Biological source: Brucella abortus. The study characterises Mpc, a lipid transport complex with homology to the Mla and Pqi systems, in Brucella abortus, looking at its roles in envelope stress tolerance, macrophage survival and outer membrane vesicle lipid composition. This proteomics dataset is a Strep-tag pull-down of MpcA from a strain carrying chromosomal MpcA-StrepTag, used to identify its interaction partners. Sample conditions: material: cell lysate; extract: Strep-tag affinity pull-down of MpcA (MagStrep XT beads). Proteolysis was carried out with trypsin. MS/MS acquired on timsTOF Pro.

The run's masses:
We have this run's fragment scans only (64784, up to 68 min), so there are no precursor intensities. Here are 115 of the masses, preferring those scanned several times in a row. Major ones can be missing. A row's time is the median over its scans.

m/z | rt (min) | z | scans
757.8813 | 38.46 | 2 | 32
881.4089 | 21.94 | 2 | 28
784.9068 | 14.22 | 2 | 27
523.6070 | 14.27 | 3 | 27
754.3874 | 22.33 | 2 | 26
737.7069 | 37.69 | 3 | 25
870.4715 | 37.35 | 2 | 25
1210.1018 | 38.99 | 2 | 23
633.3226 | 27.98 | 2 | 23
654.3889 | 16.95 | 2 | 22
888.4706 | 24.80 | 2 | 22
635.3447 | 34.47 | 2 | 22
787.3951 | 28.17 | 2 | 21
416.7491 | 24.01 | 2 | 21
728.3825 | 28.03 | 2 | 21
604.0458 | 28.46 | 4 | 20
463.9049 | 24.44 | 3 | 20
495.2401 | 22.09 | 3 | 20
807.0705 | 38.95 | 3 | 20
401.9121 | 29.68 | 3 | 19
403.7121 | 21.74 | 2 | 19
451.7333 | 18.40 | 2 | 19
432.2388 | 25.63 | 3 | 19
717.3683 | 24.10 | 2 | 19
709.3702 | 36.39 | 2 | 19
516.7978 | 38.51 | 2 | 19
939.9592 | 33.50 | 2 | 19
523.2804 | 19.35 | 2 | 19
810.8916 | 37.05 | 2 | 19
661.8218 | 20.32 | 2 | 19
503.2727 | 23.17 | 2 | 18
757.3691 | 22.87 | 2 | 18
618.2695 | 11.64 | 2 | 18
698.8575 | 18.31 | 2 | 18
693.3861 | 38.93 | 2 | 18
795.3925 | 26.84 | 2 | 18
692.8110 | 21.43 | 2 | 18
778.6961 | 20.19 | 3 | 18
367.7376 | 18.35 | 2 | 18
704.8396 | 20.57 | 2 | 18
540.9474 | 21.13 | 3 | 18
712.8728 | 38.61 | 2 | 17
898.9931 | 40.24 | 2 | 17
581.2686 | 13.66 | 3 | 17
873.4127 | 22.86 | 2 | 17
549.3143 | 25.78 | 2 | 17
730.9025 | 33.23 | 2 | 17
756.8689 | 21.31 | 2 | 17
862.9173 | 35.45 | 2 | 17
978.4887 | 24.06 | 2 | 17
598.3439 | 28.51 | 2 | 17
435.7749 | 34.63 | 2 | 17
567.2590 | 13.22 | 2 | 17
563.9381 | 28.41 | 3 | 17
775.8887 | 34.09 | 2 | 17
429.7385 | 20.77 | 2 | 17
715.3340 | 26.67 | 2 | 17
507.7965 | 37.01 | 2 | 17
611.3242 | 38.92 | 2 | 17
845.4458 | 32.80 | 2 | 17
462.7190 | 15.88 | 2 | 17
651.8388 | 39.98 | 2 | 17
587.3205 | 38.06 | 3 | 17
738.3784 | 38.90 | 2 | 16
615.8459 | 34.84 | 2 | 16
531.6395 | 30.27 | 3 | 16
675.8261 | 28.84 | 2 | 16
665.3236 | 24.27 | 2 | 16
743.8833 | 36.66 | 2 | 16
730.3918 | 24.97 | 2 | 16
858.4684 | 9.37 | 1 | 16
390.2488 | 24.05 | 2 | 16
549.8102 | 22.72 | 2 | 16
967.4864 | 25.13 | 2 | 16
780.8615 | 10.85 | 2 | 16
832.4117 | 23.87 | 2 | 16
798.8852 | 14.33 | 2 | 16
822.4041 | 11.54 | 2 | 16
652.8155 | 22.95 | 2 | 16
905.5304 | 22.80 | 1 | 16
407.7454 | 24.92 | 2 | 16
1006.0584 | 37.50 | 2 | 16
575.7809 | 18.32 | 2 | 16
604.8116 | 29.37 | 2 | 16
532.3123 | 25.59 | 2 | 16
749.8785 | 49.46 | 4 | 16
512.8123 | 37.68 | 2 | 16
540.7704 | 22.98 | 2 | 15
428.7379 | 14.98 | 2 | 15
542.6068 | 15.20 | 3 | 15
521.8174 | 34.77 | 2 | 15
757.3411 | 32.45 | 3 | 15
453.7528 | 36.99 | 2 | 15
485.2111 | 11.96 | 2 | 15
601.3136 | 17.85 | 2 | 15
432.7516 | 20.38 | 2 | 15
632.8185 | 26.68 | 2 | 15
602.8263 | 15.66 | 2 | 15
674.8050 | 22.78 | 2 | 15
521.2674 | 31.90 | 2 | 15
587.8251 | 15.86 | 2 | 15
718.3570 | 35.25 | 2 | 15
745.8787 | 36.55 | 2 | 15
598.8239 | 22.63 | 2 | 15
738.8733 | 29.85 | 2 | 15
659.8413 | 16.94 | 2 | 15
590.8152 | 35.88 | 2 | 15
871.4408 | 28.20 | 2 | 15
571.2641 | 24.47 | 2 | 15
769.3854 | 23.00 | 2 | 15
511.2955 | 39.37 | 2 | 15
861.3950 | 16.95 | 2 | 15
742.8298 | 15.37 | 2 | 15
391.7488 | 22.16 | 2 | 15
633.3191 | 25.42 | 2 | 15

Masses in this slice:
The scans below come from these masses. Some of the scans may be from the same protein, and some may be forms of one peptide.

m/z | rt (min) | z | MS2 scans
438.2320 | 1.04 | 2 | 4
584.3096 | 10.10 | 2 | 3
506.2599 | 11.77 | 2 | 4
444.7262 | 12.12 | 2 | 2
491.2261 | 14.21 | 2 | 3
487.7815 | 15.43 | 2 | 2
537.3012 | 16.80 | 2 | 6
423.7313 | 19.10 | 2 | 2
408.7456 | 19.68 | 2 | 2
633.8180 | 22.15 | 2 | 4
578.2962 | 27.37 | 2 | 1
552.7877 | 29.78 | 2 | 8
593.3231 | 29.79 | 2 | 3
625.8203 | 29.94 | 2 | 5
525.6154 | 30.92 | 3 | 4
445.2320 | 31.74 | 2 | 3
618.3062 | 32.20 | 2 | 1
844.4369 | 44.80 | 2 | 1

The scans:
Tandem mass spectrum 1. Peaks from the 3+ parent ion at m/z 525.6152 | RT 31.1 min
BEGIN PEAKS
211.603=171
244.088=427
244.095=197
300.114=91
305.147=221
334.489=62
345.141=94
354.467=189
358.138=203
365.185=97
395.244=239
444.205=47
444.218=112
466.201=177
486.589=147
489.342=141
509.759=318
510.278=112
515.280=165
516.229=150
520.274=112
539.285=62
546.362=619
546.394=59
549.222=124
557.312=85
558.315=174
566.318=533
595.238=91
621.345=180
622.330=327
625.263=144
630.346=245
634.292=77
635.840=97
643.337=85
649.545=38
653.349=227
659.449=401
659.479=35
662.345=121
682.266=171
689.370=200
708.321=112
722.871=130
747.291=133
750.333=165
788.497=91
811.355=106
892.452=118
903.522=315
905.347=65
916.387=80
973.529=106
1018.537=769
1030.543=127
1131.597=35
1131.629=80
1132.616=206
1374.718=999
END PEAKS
Labelled peaks:
| m/z | ion |
|---|---|
| 1018.537 | y9 |
| 509.759 | y9++ |
| 1131.597 | y10 +I |
| 566.318 | y10++ |
| 444.218 | b4 |
| 557.312 | b5 +I |
| 539.285 | b5-H2O |
Candidate: RTADIPTLAQMTEK (confidence 0.25); else KPATETTRDWLQK via the M+1 peak (confidence 0.05)
The evidence is split between these peptides.
Protein: PhoA, alkaline phosphatase (phoA, Q57CU1), if the peptide is right

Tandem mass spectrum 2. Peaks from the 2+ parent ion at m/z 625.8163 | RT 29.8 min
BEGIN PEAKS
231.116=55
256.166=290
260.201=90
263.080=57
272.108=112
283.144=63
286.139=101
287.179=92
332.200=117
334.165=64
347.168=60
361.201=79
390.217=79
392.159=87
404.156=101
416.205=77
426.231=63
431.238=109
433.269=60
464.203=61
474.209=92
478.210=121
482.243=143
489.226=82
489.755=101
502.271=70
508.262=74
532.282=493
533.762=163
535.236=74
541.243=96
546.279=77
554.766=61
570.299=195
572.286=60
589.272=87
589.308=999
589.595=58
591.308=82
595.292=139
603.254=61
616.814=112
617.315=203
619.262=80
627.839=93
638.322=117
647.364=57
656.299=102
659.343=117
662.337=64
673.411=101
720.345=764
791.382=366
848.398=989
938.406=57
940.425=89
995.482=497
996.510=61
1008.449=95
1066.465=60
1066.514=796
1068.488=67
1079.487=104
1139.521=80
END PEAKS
Labelled peaks:
| m/z | ion |
|---|---|
| 431.238 | y4 |
| 532.282 | y5 +T |
| 589.308 | y6 +G |
| 720.345 | y7 +M |
| 791.382 | y8 +A |
| 848.398 | y9 +G |
| 995.482 | y10 +F |
| 1066.514 | y11 +A |
| 533.762 | y11++ |
| 256.166 | b3 +AIA |
| 662.337 | b7 |
| 572.286 | y6-NH3 |
| 489.226 | y10-H2O++ |
| 616.814 | prec-H2O++ |
| 617.315 | prec-NH3++ |
| 332.200 | int IAF |
Candidate: AIAFGAMGTAGQR (confidence 0.99)
Protein: aldehyde dehydrogenase (NAD(+)) (BruAb2_0325, Q579C7)

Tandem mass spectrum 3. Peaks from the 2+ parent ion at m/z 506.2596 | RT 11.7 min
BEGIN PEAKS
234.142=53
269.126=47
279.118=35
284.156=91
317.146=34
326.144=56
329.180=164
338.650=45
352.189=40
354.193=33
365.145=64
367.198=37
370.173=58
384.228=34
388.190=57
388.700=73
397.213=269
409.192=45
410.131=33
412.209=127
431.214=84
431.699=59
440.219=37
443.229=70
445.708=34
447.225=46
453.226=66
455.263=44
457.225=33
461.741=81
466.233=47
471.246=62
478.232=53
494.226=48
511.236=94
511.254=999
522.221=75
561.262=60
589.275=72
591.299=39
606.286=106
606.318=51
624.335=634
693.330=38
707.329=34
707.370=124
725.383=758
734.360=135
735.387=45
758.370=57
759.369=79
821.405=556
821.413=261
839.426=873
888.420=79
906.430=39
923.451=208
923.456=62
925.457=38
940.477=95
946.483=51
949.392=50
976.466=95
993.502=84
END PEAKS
Labelled peaks:
| m/z | ion |
|---|---|
| 234.142 | y2 +SK |
| 397.213 | y3 +Y |
| 511.254 | y4 +N |
| 624.335 | y5 +I |
| 725.383 | y6 +T |
| 839.426 | y7 +N |
| 940.477 | y8 +T |
| 388.190 | b4 |
| 494.226 | y4-NH3 |
| 606.318 | y5-H2O |
| 707.370 | y6-H2O |
| 354.193 | y6-H2O++ |
| 821.413 | y7-H2O |
| 923.451 | y8-NH3 |
| 461.741 | y8-H2O++ |
| 269.126 | b3-H2O |
| 370.173 | b4-H2O |
| 317.146 | int TNT |
| 329.180 | int NTI |
| 365.145 | int NYS |
| 443.229 | int NTIN |
| 478.232 | int INYS |
Candidate: ATNTINYSK (confidence 0.99)
Protein: aldehyde dehydrogenase (NAD(+)) (BruAb2_0325, Q579C7)

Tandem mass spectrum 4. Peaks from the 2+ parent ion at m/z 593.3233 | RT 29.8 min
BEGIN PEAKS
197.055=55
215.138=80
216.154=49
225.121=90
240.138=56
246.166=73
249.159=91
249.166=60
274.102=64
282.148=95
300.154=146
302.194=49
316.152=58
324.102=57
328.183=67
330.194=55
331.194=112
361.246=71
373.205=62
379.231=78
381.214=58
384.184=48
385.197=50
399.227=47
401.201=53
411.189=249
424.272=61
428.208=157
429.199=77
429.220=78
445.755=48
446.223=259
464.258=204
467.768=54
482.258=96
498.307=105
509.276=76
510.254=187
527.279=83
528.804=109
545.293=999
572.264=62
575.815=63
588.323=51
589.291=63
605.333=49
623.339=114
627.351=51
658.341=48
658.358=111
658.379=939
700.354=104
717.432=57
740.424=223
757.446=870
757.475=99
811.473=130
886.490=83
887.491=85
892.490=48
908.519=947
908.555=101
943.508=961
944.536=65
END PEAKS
Labelled peaks:
| m/z | ion |
|---|---|
| 331.194 | y3 +SPK |
| 446.223 | y4 +D |
| 545.293 | y5 +V |
| 658.379 | y6 +L |
| 757.446 | y7 +V |
| 379.231 | y7++ |
| 886.490 | y8 +E |
| 943.508 | y9 +G |
| 528.804 | y10++ +I |
| 300.154 | b3 +EIG |
| 429.199 | b4 +E |
| 740.424 | b7 +VLV |
| 428.208 | y4-H2O |
| 527.279 | y5-H2O |
| 225.121 | b2-H2O |
| 282.148 | b3-H2O |
| 411.189 | b4-H2O |
| 510.254 | b5-H2O |
| 623.339 | b6-H2O |
| 215.138 | a2 |
| 401.201 | a4 |
| 399.227 | int IGEV |
| 887.491 | y8 13C |
Candidate: EIGEVLVDSPK (confidence 0.99)
Protein: aldehyde dehydrogenase (NAD(+)) (BruAb2_0325, Q579C7)
Another precursor seems to contribute: LYPALEHLTK, charge 2, m/z 592.84; its peaks: y3 361.246, y4 498.307, y5 627.351, y7 811.473, y8 908.519

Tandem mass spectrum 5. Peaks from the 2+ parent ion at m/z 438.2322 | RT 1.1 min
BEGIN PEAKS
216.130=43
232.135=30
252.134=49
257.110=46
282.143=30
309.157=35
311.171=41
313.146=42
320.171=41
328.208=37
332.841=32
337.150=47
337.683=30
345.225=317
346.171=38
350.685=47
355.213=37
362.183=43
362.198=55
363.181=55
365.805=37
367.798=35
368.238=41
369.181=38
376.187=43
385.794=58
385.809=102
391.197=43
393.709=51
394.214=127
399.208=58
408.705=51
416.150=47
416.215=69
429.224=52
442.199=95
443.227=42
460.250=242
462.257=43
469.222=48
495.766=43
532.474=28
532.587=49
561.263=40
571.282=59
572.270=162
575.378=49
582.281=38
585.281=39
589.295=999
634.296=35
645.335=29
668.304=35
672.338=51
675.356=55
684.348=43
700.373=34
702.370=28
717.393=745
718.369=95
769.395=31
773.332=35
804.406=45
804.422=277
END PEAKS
Labelled peaks:
| m/z | ion |
|---|---|
| 345.225 | y3 +LGR |
| 460.250 | y4 +D |
| 589.295 | y5 +E |
| 717.393 | y6 +K |
| 804.422 | y7 +S |
| 416.215 | b4 |
| 443.227 | y4-NH3 |
| 571.282 | y5-H2O |
| 572.270 | y5-NH3 |
| 350.685 | y6-NH3++ |
| 393.709 | y7-H2O++ |
| 429.224 | prec-H2O++ |
Candidate: ASKEDLGR (confidence 0.99)
Protein: aldehyde dehydrogenase (NAD(+)) (BruAb2_0325, Q579C7)

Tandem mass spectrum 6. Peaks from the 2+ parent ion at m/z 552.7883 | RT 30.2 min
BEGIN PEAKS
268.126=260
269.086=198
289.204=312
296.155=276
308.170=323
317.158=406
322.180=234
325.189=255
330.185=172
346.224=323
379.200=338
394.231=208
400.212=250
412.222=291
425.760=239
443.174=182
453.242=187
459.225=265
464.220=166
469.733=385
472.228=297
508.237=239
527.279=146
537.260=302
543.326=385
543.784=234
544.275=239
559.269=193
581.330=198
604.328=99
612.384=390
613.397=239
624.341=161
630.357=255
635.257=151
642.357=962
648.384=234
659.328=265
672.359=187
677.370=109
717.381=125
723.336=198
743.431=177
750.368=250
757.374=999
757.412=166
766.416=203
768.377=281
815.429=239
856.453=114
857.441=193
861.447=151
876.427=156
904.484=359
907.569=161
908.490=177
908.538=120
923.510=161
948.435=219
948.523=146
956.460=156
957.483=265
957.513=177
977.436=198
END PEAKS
Labelled peaks:
| m/z | ion |
|---|---|
| 642.357 | y6 |
| 757.374 | y7 +D |
| 379.200 | y7++ |
| 856.453 | y8 +V |
| 957.513 | y9 +T |
| 624.341 | y6-H2O |
| 330.185 | b3-H2O |
| 543.784 | prec-H2O++ |
| 544.275 | prec-NH3++ |
Candidate: FTVDPALEGR (confidence 0.90)
Protein: Multicopper oxidase CueO (BruAb2_0526, Q578I9)

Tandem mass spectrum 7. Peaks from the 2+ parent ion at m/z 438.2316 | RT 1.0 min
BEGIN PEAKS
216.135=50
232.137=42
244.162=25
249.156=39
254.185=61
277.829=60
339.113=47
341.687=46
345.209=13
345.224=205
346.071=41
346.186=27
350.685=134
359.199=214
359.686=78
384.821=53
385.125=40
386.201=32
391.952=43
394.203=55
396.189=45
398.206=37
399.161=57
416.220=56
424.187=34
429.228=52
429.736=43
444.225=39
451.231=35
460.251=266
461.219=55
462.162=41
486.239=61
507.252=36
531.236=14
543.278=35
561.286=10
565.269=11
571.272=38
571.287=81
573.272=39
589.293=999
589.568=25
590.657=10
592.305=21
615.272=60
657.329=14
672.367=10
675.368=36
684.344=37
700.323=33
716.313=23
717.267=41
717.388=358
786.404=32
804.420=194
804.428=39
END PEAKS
Same precursor as scan 5 and at about the same time. Recurring here: that scan's y3, y4, y5, y6 and y7.
Labelled peaks:
| m/z | ion |
|---|---|
| 232.137 | y2 +GR |
| 345.224 | y3 +L |
| 460.251 | y4 +D |
| 589.293 | y5 +E |
| 717.388 | y6 +K |
| 359.199 | y6++ |
| 804.420 | y7 +S |
| 531.236 | b5 |
| 571.287 | y5-H2O |
| 350.685 | y6-NH3++ |
| 786.404 | y7-H2O |
| 394.203 | y7-NH3++ |
| 398.206 | b4-H2O |
| 429.228 | prec-H2O++ |
| 216.135 | int SK |
Candidate: ASKEDLGR (confidence 0.99)
Protein: aldehyde dehydrogenase (NAD(+)) (BruAb2_0325, Q579C7)

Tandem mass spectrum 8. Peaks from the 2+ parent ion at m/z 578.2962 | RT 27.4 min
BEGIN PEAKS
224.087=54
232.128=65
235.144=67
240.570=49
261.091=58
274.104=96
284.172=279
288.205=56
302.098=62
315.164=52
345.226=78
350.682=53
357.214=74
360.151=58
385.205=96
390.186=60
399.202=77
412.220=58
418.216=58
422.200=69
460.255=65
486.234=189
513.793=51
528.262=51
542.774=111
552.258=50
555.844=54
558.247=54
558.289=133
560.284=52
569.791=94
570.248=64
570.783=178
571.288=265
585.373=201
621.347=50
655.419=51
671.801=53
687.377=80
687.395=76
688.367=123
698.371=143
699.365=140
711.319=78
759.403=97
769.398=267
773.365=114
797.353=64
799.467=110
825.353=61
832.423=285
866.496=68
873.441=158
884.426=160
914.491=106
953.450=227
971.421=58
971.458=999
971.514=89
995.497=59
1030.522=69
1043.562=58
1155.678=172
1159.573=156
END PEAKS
Labelled peaks:
| m/z | ion |
|---|---|
| 284.172 | y2 +HK |
| 399.202 | y3 +D |
| 698.371 | y5 +WL |
| 769.398 | y6 +A |
| 385.205 | y6++ |
| 884.426 | y7 +D |
| 971.458 | y8 +S |
| 486.234 | y8++ |
| 542.774 | y9++ +I |
| 953.450 | y8-H2O |
| 274.104 | int SDA |
| 552.258 | int WLDH |
Candidate: AISDAWLDHK (confidence 0.99)
Protein: Hypothetical membrane protein (BruAb2_0639, Q577Y4)

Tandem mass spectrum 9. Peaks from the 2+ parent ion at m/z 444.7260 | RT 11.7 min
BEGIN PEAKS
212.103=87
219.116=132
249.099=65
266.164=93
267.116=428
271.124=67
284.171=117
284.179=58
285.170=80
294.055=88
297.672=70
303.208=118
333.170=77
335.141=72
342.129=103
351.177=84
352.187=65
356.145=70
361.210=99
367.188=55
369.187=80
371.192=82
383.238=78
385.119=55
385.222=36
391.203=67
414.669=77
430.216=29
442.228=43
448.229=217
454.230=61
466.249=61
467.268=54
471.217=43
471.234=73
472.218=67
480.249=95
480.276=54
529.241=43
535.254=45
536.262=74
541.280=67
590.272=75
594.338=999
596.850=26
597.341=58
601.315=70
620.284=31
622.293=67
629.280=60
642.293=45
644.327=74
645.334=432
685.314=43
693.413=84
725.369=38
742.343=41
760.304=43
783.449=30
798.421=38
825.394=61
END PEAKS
Labelled peaks:
| m/z | ion |
|---|---|
| 284.171 | y2 +HK |
| 383.238 | y3 +V |
| 594.338 | y5 +PN |
| 297.672 | y5++ |
| 725.369 | y6 +M |
| 742.343 | b6 |
| 480.249 | y4-NH3 |
| 267.116 | a2 |
| 351.177 | int NVH |
| 448.229 | int PNVH |
Candidate: YMPNVHK (confidence 0.95)
Protein: Hypothetical membrane protein (BruAb2_0639, Q577Y4)

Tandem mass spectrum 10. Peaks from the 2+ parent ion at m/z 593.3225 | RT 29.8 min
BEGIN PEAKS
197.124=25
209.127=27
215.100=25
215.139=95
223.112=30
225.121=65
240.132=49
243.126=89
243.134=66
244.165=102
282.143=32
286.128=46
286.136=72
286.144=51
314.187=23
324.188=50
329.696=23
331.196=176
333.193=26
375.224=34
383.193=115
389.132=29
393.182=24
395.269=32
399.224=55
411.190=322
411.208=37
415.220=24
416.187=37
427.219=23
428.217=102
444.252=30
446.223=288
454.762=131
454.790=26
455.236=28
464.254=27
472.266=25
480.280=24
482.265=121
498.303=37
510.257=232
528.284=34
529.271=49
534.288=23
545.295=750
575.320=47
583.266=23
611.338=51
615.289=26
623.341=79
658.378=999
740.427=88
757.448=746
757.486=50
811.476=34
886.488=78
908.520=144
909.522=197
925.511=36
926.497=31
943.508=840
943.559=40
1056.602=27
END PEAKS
The same precursor as scan 4 and at about the same time. Recurring here: that scan's b7, y3, y4, y5, y6, y7, y8 and y9.
Labelled peaks:
| m/z | ion |
|---|---|
| 244.165 | y2 +PK |
| 331.196 | y3 +S |
| 446.223 | y4 +D |
| 545.295 | y5 +V |
| 658.378 | y6 +L |
| 329.696 | y6++ |
| 757.448 | y7 +V |
| 886.488 | y8 +E |
| 943.508 | y9 +G |
| 472.266 | y9++ |
| 1056.602 | y10 +I |
| 243.134 | b2 +EI |
| 740.427 | b7 |
| 428.217 | y4-H2O |
| 925.511 | y9-H2O |
| 926.497 | y9-NH3 |
| 225.121 | b2-H2O |
| 282.143 | b3-H2O |
| 411.190 | b4-H2O |
| 510.257 | b5-H2O |
| 623.341 | b6-H2O |
| 215.139 | a2 |
| 399.224 | int IGEV |
| 415.220 | int LVDS |
Candidate: EIGEVLVDSPK (confidence 0.99)
Protein: aldehyde dehydrogenase (NAD(+)) (BruAb2_0325, Q579C7)

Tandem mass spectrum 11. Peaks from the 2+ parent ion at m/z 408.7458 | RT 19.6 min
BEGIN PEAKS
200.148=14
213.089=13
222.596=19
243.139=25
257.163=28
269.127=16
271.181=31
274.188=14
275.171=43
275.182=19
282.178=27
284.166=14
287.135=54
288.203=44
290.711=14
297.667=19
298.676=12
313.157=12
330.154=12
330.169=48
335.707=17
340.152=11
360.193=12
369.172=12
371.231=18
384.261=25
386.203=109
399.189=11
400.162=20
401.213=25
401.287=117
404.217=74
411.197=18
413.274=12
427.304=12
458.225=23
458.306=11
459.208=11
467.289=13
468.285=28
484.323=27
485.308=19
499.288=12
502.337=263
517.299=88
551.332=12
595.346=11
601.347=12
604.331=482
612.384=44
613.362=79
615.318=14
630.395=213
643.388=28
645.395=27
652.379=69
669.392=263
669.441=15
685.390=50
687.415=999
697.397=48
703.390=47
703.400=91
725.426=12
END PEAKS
Labelled peaks:
| m/z | ion |
|---|---|
| 275.171 | y3 +AGK |
| 404.217 | y4 +E |
| 517.299 | y5 +L |
| 604.331 | y6 +S |
| 703.400 | y7 +V |
| 413.274 | b4 |
| 613.362 | b6 +EA |
| 257.163 | y3-H2O |
| 386.203 | y4-H2O |
| 499.288 | y5-H2O |
| 685.390 | y7-H2O |
| 282.178 | b3-H2O |
| 595.346 | b6-H2O |
| 330.169 | int SLE |
Candidate: LVSLEAGK (confidence 0.99)
Protein: aldehyde dehydrogenase (NAD(+)) (BruAb2_0325, Q579C7)
Another precursor seems to contribute: MGQTLIR, charge 2, m/z 409.73; its peaks: y2 288.203, y3 401.287, y4 502.337, y5 630.395, y6 687.415

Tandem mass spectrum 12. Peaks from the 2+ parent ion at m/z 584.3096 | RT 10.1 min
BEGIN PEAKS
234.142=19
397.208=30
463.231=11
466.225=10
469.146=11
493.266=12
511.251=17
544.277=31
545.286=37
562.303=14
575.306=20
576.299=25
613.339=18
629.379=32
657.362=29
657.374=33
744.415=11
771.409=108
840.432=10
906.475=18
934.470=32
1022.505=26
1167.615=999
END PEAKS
Against scan 3, the neutral mass is about 156.10 Da heavier. Shared peaks include scan 3's y2, y3 and y4. Moved by the same mass: scan 3's b4 to 544.277 (b5 here).
Labelled peaks:
| m/z | ion |
|---|---|
| 234.142 | y2 +SK |
| 397.208 | y3 +Y |
| 511.251 | y4 +N |
| 544.277 | b5 |
| 657.362 | b6 +I |
| 771.409 | b7 +N |
| 934.470 | b8 +Y |
| 906.475 | a8 |
| 575.306 | prec-H2O++ |
| 1167.615 | prec |
Candidate: RATNTINYSK (confidence 0.90)
Protein: aldehyde dehydrogenase (NAD(+)) (BruAb2_0325, Q579C7)

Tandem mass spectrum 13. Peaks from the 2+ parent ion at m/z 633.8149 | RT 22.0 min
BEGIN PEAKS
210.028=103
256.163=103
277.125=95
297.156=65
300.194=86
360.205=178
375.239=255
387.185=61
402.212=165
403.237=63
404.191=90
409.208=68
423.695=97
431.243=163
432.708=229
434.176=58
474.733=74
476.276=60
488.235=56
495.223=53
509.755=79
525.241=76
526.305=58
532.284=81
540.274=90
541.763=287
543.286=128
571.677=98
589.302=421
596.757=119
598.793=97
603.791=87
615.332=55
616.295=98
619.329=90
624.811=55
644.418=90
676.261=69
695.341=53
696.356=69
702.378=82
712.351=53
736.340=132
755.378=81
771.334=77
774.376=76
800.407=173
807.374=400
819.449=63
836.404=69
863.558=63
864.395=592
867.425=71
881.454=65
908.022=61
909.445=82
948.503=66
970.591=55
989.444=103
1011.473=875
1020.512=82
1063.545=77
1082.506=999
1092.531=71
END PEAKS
Relative to scan 2, the neutral mass is about 16.00 Da heavier. Recurring here: that scan's b3, y4, y5 and y6. Shifted by that mass: that scan's y7 to 736.340, y8 to 807.374, y9 to 864.395, y10 to 1011.473, y11 to 1082.506.
Labelled peaks:
| m/z | ion |
|---|---|
| 360.205 | y3 +GQR |
| 431.243 | y4 +A |
| 532.284 | y5 +T |
| 589.302 | y6 +G |
| 736.340 | y7 +M[Oxidation] |
| 807.374 | y8 +A |
| 404.191 | y8++ |
| 864.395 | y9 +G |
| 432.708 | y9++ |
| 1011.473 | y10 +F |
| 1082.506 | y11 +A |
| 541.763 | y11++ |
| 256.163 | b3 +AIA |
| 403.237 | b4 +F |
| 836.404 | b9 |
| 1092.531 | b12 +AGQ |
| 800.407 | y9-CH4SO |
| 423.695 | y9-H2O++ |
| 509.755 | y11-CH4SO++ |
| 375.239 | a4 |
| 624.811 | prec-H2O++ |
Candidate: AIAFGAM[Oxidation]GTAGQR (confidence 0.99)
Protein: aldehyde dehydrogenase (NAD(+)) (BruAb2_0325, Q579C7)

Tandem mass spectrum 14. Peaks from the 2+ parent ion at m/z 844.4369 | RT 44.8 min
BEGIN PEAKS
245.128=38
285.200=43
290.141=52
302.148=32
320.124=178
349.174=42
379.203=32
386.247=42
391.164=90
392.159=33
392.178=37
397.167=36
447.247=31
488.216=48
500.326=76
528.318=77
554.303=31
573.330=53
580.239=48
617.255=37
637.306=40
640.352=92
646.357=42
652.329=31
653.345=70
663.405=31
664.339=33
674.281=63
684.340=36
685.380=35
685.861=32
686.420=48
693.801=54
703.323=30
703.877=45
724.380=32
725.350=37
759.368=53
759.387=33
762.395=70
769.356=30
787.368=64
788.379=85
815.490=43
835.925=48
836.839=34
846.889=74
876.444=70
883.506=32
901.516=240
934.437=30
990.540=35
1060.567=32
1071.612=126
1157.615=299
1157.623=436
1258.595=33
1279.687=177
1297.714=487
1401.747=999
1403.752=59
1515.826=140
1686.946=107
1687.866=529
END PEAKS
Labelled peaks:
| m/z | ion |
|---|---|
| 290.141 | y2 +DR |
| 573.330 | y5 +LLG |
| 686.420 | y6 +L |
| 901.516 | y8 +SQ |
| 1071.612 | y10 +GI |
| 1297.714 | y12 +PE |
| 320.124 | b3 +FGD |
| 391.164 | b4 +A |
| 488.216 | b5 +P |
| 617.255 | b6 +E |
| 674.281 | b7 +G |
| 787.368 | b8 +I |
| 883.506 | y8-H2O |
| 1279.687 | y12-H2O |
| 640.352 | y12-H2O++ |
| 762.395 | y15-NH3++ |
| 769.356 | b8-H2O |
| 759.368 | a8 |
| 835.925 | prec-NH3++ |
| 1687.866 | prec |
Candidate: FGDAPEGISQLLLGDR (confidence 0.99)
Protein: aldehyde dehydrogenase (NAD(+)) (BruAb2_0325, Q579C7)
Another precursor seems to contribute: GLLPFPAINVNDSVTK, charge 2, m/z 842.97; its peaks: b5 528.318, y8 876.444, y10 1060.567, y11 1157.615, y13 1401.747

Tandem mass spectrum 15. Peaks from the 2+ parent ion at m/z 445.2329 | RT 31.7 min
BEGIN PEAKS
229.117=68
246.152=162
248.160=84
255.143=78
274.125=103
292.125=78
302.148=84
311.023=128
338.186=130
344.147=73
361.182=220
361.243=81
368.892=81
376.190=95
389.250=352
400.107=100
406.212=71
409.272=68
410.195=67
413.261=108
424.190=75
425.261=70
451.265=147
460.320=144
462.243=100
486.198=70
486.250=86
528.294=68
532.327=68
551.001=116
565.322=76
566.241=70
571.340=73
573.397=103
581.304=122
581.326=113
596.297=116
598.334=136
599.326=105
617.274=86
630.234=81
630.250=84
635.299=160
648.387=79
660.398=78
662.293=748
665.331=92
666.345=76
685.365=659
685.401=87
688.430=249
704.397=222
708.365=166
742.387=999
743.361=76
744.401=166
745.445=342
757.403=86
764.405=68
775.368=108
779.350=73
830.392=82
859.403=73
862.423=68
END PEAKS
Labelled peaks:
| m/z | ion |
|---|---|
| 451.265 | y3 +IYR |
| 598.334 | y4 +F |
| 685.365 | y5 +S |
| 742.387 | y6 +G |
| 292.125 | b3 +FGS |
| 581.304 | y4-NH3 |
Candidate: FGSFIYR (confidence 0.99)
Protein: Hypothetical membrane protein (BruAb2_0639, Q577Y4)

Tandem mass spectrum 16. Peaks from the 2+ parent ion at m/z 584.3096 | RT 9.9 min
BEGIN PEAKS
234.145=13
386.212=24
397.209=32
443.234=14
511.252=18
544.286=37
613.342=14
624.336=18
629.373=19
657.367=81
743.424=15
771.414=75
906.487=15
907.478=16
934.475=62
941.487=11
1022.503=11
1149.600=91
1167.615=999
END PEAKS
The same precursor as scan 12 and at about the same time. Recurring here: that scan's b5, b6, b7, b8, y2, y3 and y4.
Labelled peaks:
| m/z | ion |
|---|---|
| 234.145 | y2 +SK |
| 397.209 | y3 +Y |
| 511.252 | y4 +N |
| 624.336 | y5 +I |
| 443.234 | b4 |
| 544.286 | b5 +T |
| 657.367 | b6 +I |
| 771.414 | b7 +N |
| 386.212 | b7++ |
| 934.475 | b8 +Y |
| 629.373 | a6 |
| 906.487 | a8 |
| 1167.615 | prec |
Candidate: RATNTINYSK (confidence 0.99)
Protein: aldehyde dehydrogenase (NAD(+)) (BruAb2_0325, Q579C7)

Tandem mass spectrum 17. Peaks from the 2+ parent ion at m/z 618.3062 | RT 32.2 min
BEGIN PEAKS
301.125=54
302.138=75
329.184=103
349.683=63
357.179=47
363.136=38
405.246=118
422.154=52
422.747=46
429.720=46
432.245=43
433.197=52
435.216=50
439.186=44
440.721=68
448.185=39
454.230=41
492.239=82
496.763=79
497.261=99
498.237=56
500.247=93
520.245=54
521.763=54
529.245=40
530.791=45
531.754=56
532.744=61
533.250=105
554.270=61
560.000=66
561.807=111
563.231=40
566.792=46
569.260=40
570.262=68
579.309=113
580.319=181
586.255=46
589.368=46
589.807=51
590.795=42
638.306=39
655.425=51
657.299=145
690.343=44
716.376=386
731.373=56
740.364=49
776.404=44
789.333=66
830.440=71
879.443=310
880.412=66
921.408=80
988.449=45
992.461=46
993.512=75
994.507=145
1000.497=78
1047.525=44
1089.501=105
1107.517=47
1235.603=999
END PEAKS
Labelled peaks:
| m/z | ion |
|---|---|
| 432.245 | y4 |
| 579.309 | y5 +F |
| 716.376 | y6 +H |
| 879.443 | y7 +Y |
| 496.763 | y8++ +L |
| 554.270 | y9++ +D |
| 589.807 | y10++ +A |
| 357.179 | b4 |
| 520.245 | b5 +Y |
| 657.299 | b6 +H |
| 1089.501 | b10 |
| 349.683 | y6-H2O++ |
| 329.184 | a4 |
| 1235.603 | prec |
| 529.245 | int DLYH |
| 497.261 | y8++ 13C |
Candidate: GADLYHFDGLK (confidence 0.99)
Protein: Hypothetical membrane protein (BruAb2_0639, Q577Y4)

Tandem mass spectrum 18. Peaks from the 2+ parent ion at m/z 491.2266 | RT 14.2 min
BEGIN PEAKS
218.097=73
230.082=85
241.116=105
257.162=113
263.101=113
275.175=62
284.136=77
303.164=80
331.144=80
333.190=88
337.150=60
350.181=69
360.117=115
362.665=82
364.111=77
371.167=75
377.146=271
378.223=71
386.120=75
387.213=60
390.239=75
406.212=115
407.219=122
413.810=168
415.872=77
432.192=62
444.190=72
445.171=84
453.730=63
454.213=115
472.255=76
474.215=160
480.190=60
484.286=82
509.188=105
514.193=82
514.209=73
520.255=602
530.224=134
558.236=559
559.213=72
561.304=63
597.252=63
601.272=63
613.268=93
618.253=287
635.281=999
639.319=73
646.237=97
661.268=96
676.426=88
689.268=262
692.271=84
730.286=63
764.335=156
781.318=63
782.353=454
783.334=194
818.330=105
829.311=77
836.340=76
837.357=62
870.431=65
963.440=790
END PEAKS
Labelled peaks:
| m/z | ion |
|---|---|
| 275.175 | y2 +QK |
| 406.212 | y3 +M |
| 520.255 | y4 +N |
| 635.281 | y5 +D |
| 782.353 | y6 +F |
| 257.162 | y2-H2O |
| 618.253 | y5-NH3 |
| 764.335 | y6-H2O |
| 444.190 | b4-H2O |
| 445.171 | b4-NH3 |
| 558.236 | b5-H2O |
| 559.213 | b5-NH3 |
| 689.268 | b6-H2O |
| 263.101 | int FD |
| 377.146 | int FDN |
Candidate: QAFDNMQK (confidence 0.99)
Protein: aldehyde dehydrogenase (NAD(+)) (BruAb2_0325, Q579C7)

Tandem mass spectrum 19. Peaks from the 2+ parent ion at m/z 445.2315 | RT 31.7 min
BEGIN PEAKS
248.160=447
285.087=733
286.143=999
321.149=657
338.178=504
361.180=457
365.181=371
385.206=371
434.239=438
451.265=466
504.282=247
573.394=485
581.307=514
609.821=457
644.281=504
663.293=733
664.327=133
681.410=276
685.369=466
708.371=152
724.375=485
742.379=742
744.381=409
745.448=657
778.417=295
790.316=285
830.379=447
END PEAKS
The same precursor as scan 15 and at about the same time. The peaks in common include scan 15's y3, y5 and y6.
Labelled peaks:
| m/z | ion |
|---|---|
| 338.178 | y2 +YR |
| 451.265 | y3 +I |
| 685.369 | y5 +SF |
| 742.379 | y6 +G |
| 434.239 | y3-NH3 |
| 581.307 | y4-NH3 |
| 724.375 | y6-H2O |
Candidate: FGSFIYR (confidence 0.98)
Protein: Hypothetical membrane protein (BruAb2_0639, Q577Y4)

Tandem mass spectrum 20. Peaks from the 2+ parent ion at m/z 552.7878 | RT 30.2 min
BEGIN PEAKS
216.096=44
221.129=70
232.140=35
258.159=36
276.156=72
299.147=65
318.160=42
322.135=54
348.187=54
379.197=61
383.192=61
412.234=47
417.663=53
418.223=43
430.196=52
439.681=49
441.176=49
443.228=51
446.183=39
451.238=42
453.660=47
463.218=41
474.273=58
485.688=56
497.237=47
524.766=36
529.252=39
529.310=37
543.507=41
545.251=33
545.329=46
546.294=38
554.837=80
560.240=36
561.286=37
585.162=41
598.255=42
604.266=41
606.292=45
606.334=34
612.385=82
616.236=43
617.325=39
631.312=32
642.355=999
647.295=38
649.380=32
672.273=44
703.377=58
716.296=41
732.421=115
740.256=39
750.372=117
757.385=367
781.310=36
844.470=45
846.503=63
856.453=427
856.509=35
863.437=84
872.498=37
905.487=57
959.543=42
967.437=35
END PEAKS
Same precursor as scan 6 and at about the same time. Recurring here: that scan's y6, y7, y7++ and y8.
Labelled peaks:
| m/z | ion |
|---|---|
| 232.140 | y2 +GR |
| 474.273 | y4 +LE |
| 642.355 | y6 +PA |
| 757.385 | y7 +D |
| 379.197 | y7++ |
| 856.453 | y8 +V |
| 348.187 | b3 +FTV |
| 463.218 | b4 +D |
| 631.312 | b6 +PA |
| 221.129 | a2 |
| 383.192 | int VDPA |
Candidate: FTVDPALEGR (confidence 0.99)
Protein: Multicopper oxidase CueO (BruAb2_0526, Q578I9)

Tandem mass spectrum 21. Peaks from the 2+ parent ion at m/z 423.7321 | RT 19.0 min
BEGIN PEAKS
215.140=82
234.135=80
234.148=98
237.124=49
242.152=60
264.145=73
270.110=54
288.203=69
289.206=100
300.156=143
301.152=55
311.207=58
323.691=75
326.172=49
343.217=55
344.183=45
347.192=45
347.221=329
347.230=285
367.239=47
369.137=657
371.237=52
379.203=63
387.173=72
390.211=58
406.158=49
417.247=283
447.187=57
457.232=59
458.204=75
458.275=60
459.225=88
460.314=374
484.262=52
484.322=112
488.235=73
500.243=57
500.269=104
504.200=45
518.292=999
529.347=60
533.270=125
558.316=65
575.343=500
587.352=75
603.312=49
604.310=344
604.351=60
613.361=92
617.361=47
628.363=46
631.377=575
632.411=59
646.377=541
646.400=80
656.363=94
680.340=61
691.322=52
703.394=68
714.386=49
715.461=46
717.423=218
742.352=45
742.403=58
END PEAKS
Labelled peaks:
| m/z | ion |
|---|---|
| 234.148 | y2 +SK |
| 347.230 | y3 +L |
| 460.314 | y4 +L |
| 575.343 | y5 +D |
| 646.377 | y6 +A |
| 323.691 | y6++ |
| 717.423 | y7 +A |
| 500.243 | b5 |
| 558.316 | y5-NH3 |
| 628.363 | y6-H2O |
| 369.137 | b4-H2O |
| 300.156 | int ADL |
Candidate: EAADLLSK (confidence 0.99)
Protein: aldehyde dehydrogenase (NAD(+)) (BruAb2_0325, Q579C7)
Another precursor seems to contribute: AAVAWEAK, charge 2, m/z 423.23; its peaks: b3 242.152, y3 347.192, y4 533.270, y5 604.310

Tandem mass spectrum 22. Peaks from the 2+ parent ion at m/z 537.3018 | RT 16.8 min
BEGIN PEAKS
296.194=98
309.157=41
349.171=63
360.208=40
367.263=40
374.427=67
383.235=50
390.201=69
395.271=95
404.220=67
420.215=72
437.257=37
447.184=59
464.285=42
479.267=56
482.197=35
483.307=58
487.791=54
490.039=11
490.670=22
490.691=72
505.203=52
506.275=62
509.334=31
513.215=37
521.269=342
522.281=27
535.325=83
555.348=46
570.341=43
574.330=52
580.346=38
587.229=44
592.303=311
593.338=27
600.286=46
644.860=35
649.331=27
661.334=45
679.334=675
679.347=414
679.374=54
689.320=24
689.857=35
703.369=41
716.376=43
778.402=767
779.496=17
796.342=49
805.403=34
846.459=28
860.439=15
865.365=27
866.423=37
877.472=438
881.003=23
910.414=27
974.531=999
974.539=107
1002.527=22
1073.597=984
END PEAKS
Labelled peaks:
| m/z | ion |
|---|---|
| 420.215 | y4 |
| 521.269 | y5 +T |
| 592.303 | y6 +A |
| 679.334 | y7 +S |
| 778.402 | y8 +V |
| 877.472 | y9 +V |
| 974.531 | y10 +P |
| 296.194 | b3 +VPV |
| 395.271 | b4 +V |
| 661.334 | y7-H2O |
| 860.439 | y9-NH3 |
| 464.285 | b5-H2O |
| 535.325 | b6-H2O |
| 1073.597 | prec |
Candidate: VPVVSATGSTR (confidence 0.99)
Protein: aldehyde dehydrogenase (NAD(+)) (BruAb2_0325, Q579C7)

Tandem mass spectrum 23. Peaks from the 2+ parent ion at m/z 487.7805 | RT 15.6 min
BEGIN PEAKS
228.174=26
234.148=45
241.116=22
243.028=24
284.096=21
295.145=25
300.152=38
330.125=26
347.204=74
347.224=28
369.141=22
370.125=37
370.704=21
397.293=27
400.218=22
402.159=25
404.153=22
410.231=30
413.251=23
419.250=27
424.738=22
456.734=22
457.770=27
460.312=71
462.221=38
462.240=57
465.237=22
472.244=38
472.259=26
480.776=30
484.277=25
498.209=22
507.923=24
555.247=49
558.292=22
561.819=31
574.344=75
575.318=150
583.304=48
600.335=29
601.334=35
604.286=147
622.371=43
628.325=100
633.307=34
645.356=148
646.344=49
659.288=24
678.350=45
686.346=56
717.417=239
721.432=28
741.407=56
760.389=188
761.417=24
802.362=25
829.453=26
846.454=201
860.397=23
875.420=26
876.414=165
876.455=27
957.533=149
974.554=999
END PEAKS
Against scan 21, this peptide measures about 128.10 Da heavier. Recurring here: that scan's y2, y3, y4 and y7. Moved by the same mass: that scan's b5 to 628.325 (b6 here).
Labelled peaks:
| m/z | ion |
|---|---|
| 234.148 | y2 +SK |
| 347.224 | y3 +L |
| 460.312 | y4 +L |
| 717.417 | y7 +AAD |
| 846.454 | y8 +E |
| 400.218 | b4 |
| 628.325 | b6 +DL |
| 741.407 | b7 +L |
| 241.116 | b2-NH3 |
| 600.335 | a6 |
| 974.554 | prec |
Candidate: KEAADLLSK (confidence 0.99)
Protein: aldehyde dehydrogenase (NAD(+)) (BruAb2_0325, Q579C7)

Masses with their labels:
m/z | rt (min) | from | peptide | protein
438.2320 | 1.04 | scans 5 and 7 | ASKEDLGR | aldehyde dehydrogenase (NAD(+)) (Q579C7)
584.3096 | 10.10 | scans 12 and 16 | RATNTINYSK | aldehyde dehydrogenase (NAD(+)) (Q579C7)
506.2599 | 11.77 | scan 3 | ATNTINYSK | aldehyde dehydrogenase (NAD(+)) (Q579C7)
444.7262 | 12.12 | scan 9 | YMPNVHK | Hypothetical membrane protein (Q577Y4)
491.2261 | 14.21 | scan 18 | QAFDNMQK | aldehyde dehydrogenase (NAD(+)) (Q579C7)
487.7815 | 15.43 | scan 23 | KEAADLLSK | aldehyde dehydrogenase (NAD(+)) (Q579C7)
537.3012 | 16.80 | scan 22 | VPVVSATGSTR | aldehyde dehydrogenase (NAD(+)) (Q579C7)
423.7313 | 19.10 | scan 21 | EAADLLSK | aldehyde dehydrogenase (NAD(+)) (Q579C7)
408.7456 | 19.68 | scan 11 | LVSLEAGK | aldehyde dehydrogenase (NAD(+)) (Q579C7)
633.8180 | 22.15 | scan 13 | AIAFGAM[Oxidation]GTAGQR | aldehyde dehydrogenase (NAD(+)) (Q579C7)
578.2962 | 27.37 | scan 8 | AISDAWLDHK | Hypothetical membrane protein (Q577Y4)
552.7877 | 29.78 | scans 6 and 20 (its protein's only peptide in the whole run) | FTVDPALEGR | Multicopper oxidase CueO (Q578I9) (rests on one peptide)
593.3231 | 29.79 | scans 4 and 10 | EIGEVLVDSPK | aldehyde dehydrogenase (NAD(+)) (Q579C7)
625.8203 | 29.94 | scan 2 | AIAFGAMGTAGQR | aldehyde dehydrogenase (NAD(+)) (Q579C7)
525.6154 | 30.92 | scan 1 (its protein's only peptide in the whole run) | RTADIPTLAQMTEK (only a guess) | phoA, if the peptide is right (rests on one peptide)
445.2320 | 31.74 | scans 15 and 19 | FGSFIYR | Hypothetical membrane protein (Q577Y4)
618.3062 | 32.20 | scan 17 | GADLYHFDGLK | Hypothetical membrane protein (Q577Y4)
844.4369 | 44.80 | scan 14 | FGDAPEGISQLLLGDR | aldehyde dehydrogenase (NAD(+)) (Q579C7)

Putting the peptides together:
- Scans 2, 3, 4, 5, 7, 10, 11, 12, 13, 14, 16, 18, 21, 22 and 23: 11 peptides of aldehyde dehydrogenase (NAD(+)) (BruAb2_0325, Q579C7). These scans cover residues 12-20, 90-105, 208-245, 285-297, 344-351 and 478-487 of its 500 residues.
- Scans 8, 9, 15, 17 and 19: 4 peptides of Hypothetical membrane protein (BruAb2_0639, Q577Y4). These scans cover residues 698-707, 760-766, 810-816 and 818-828 of its 872 residues.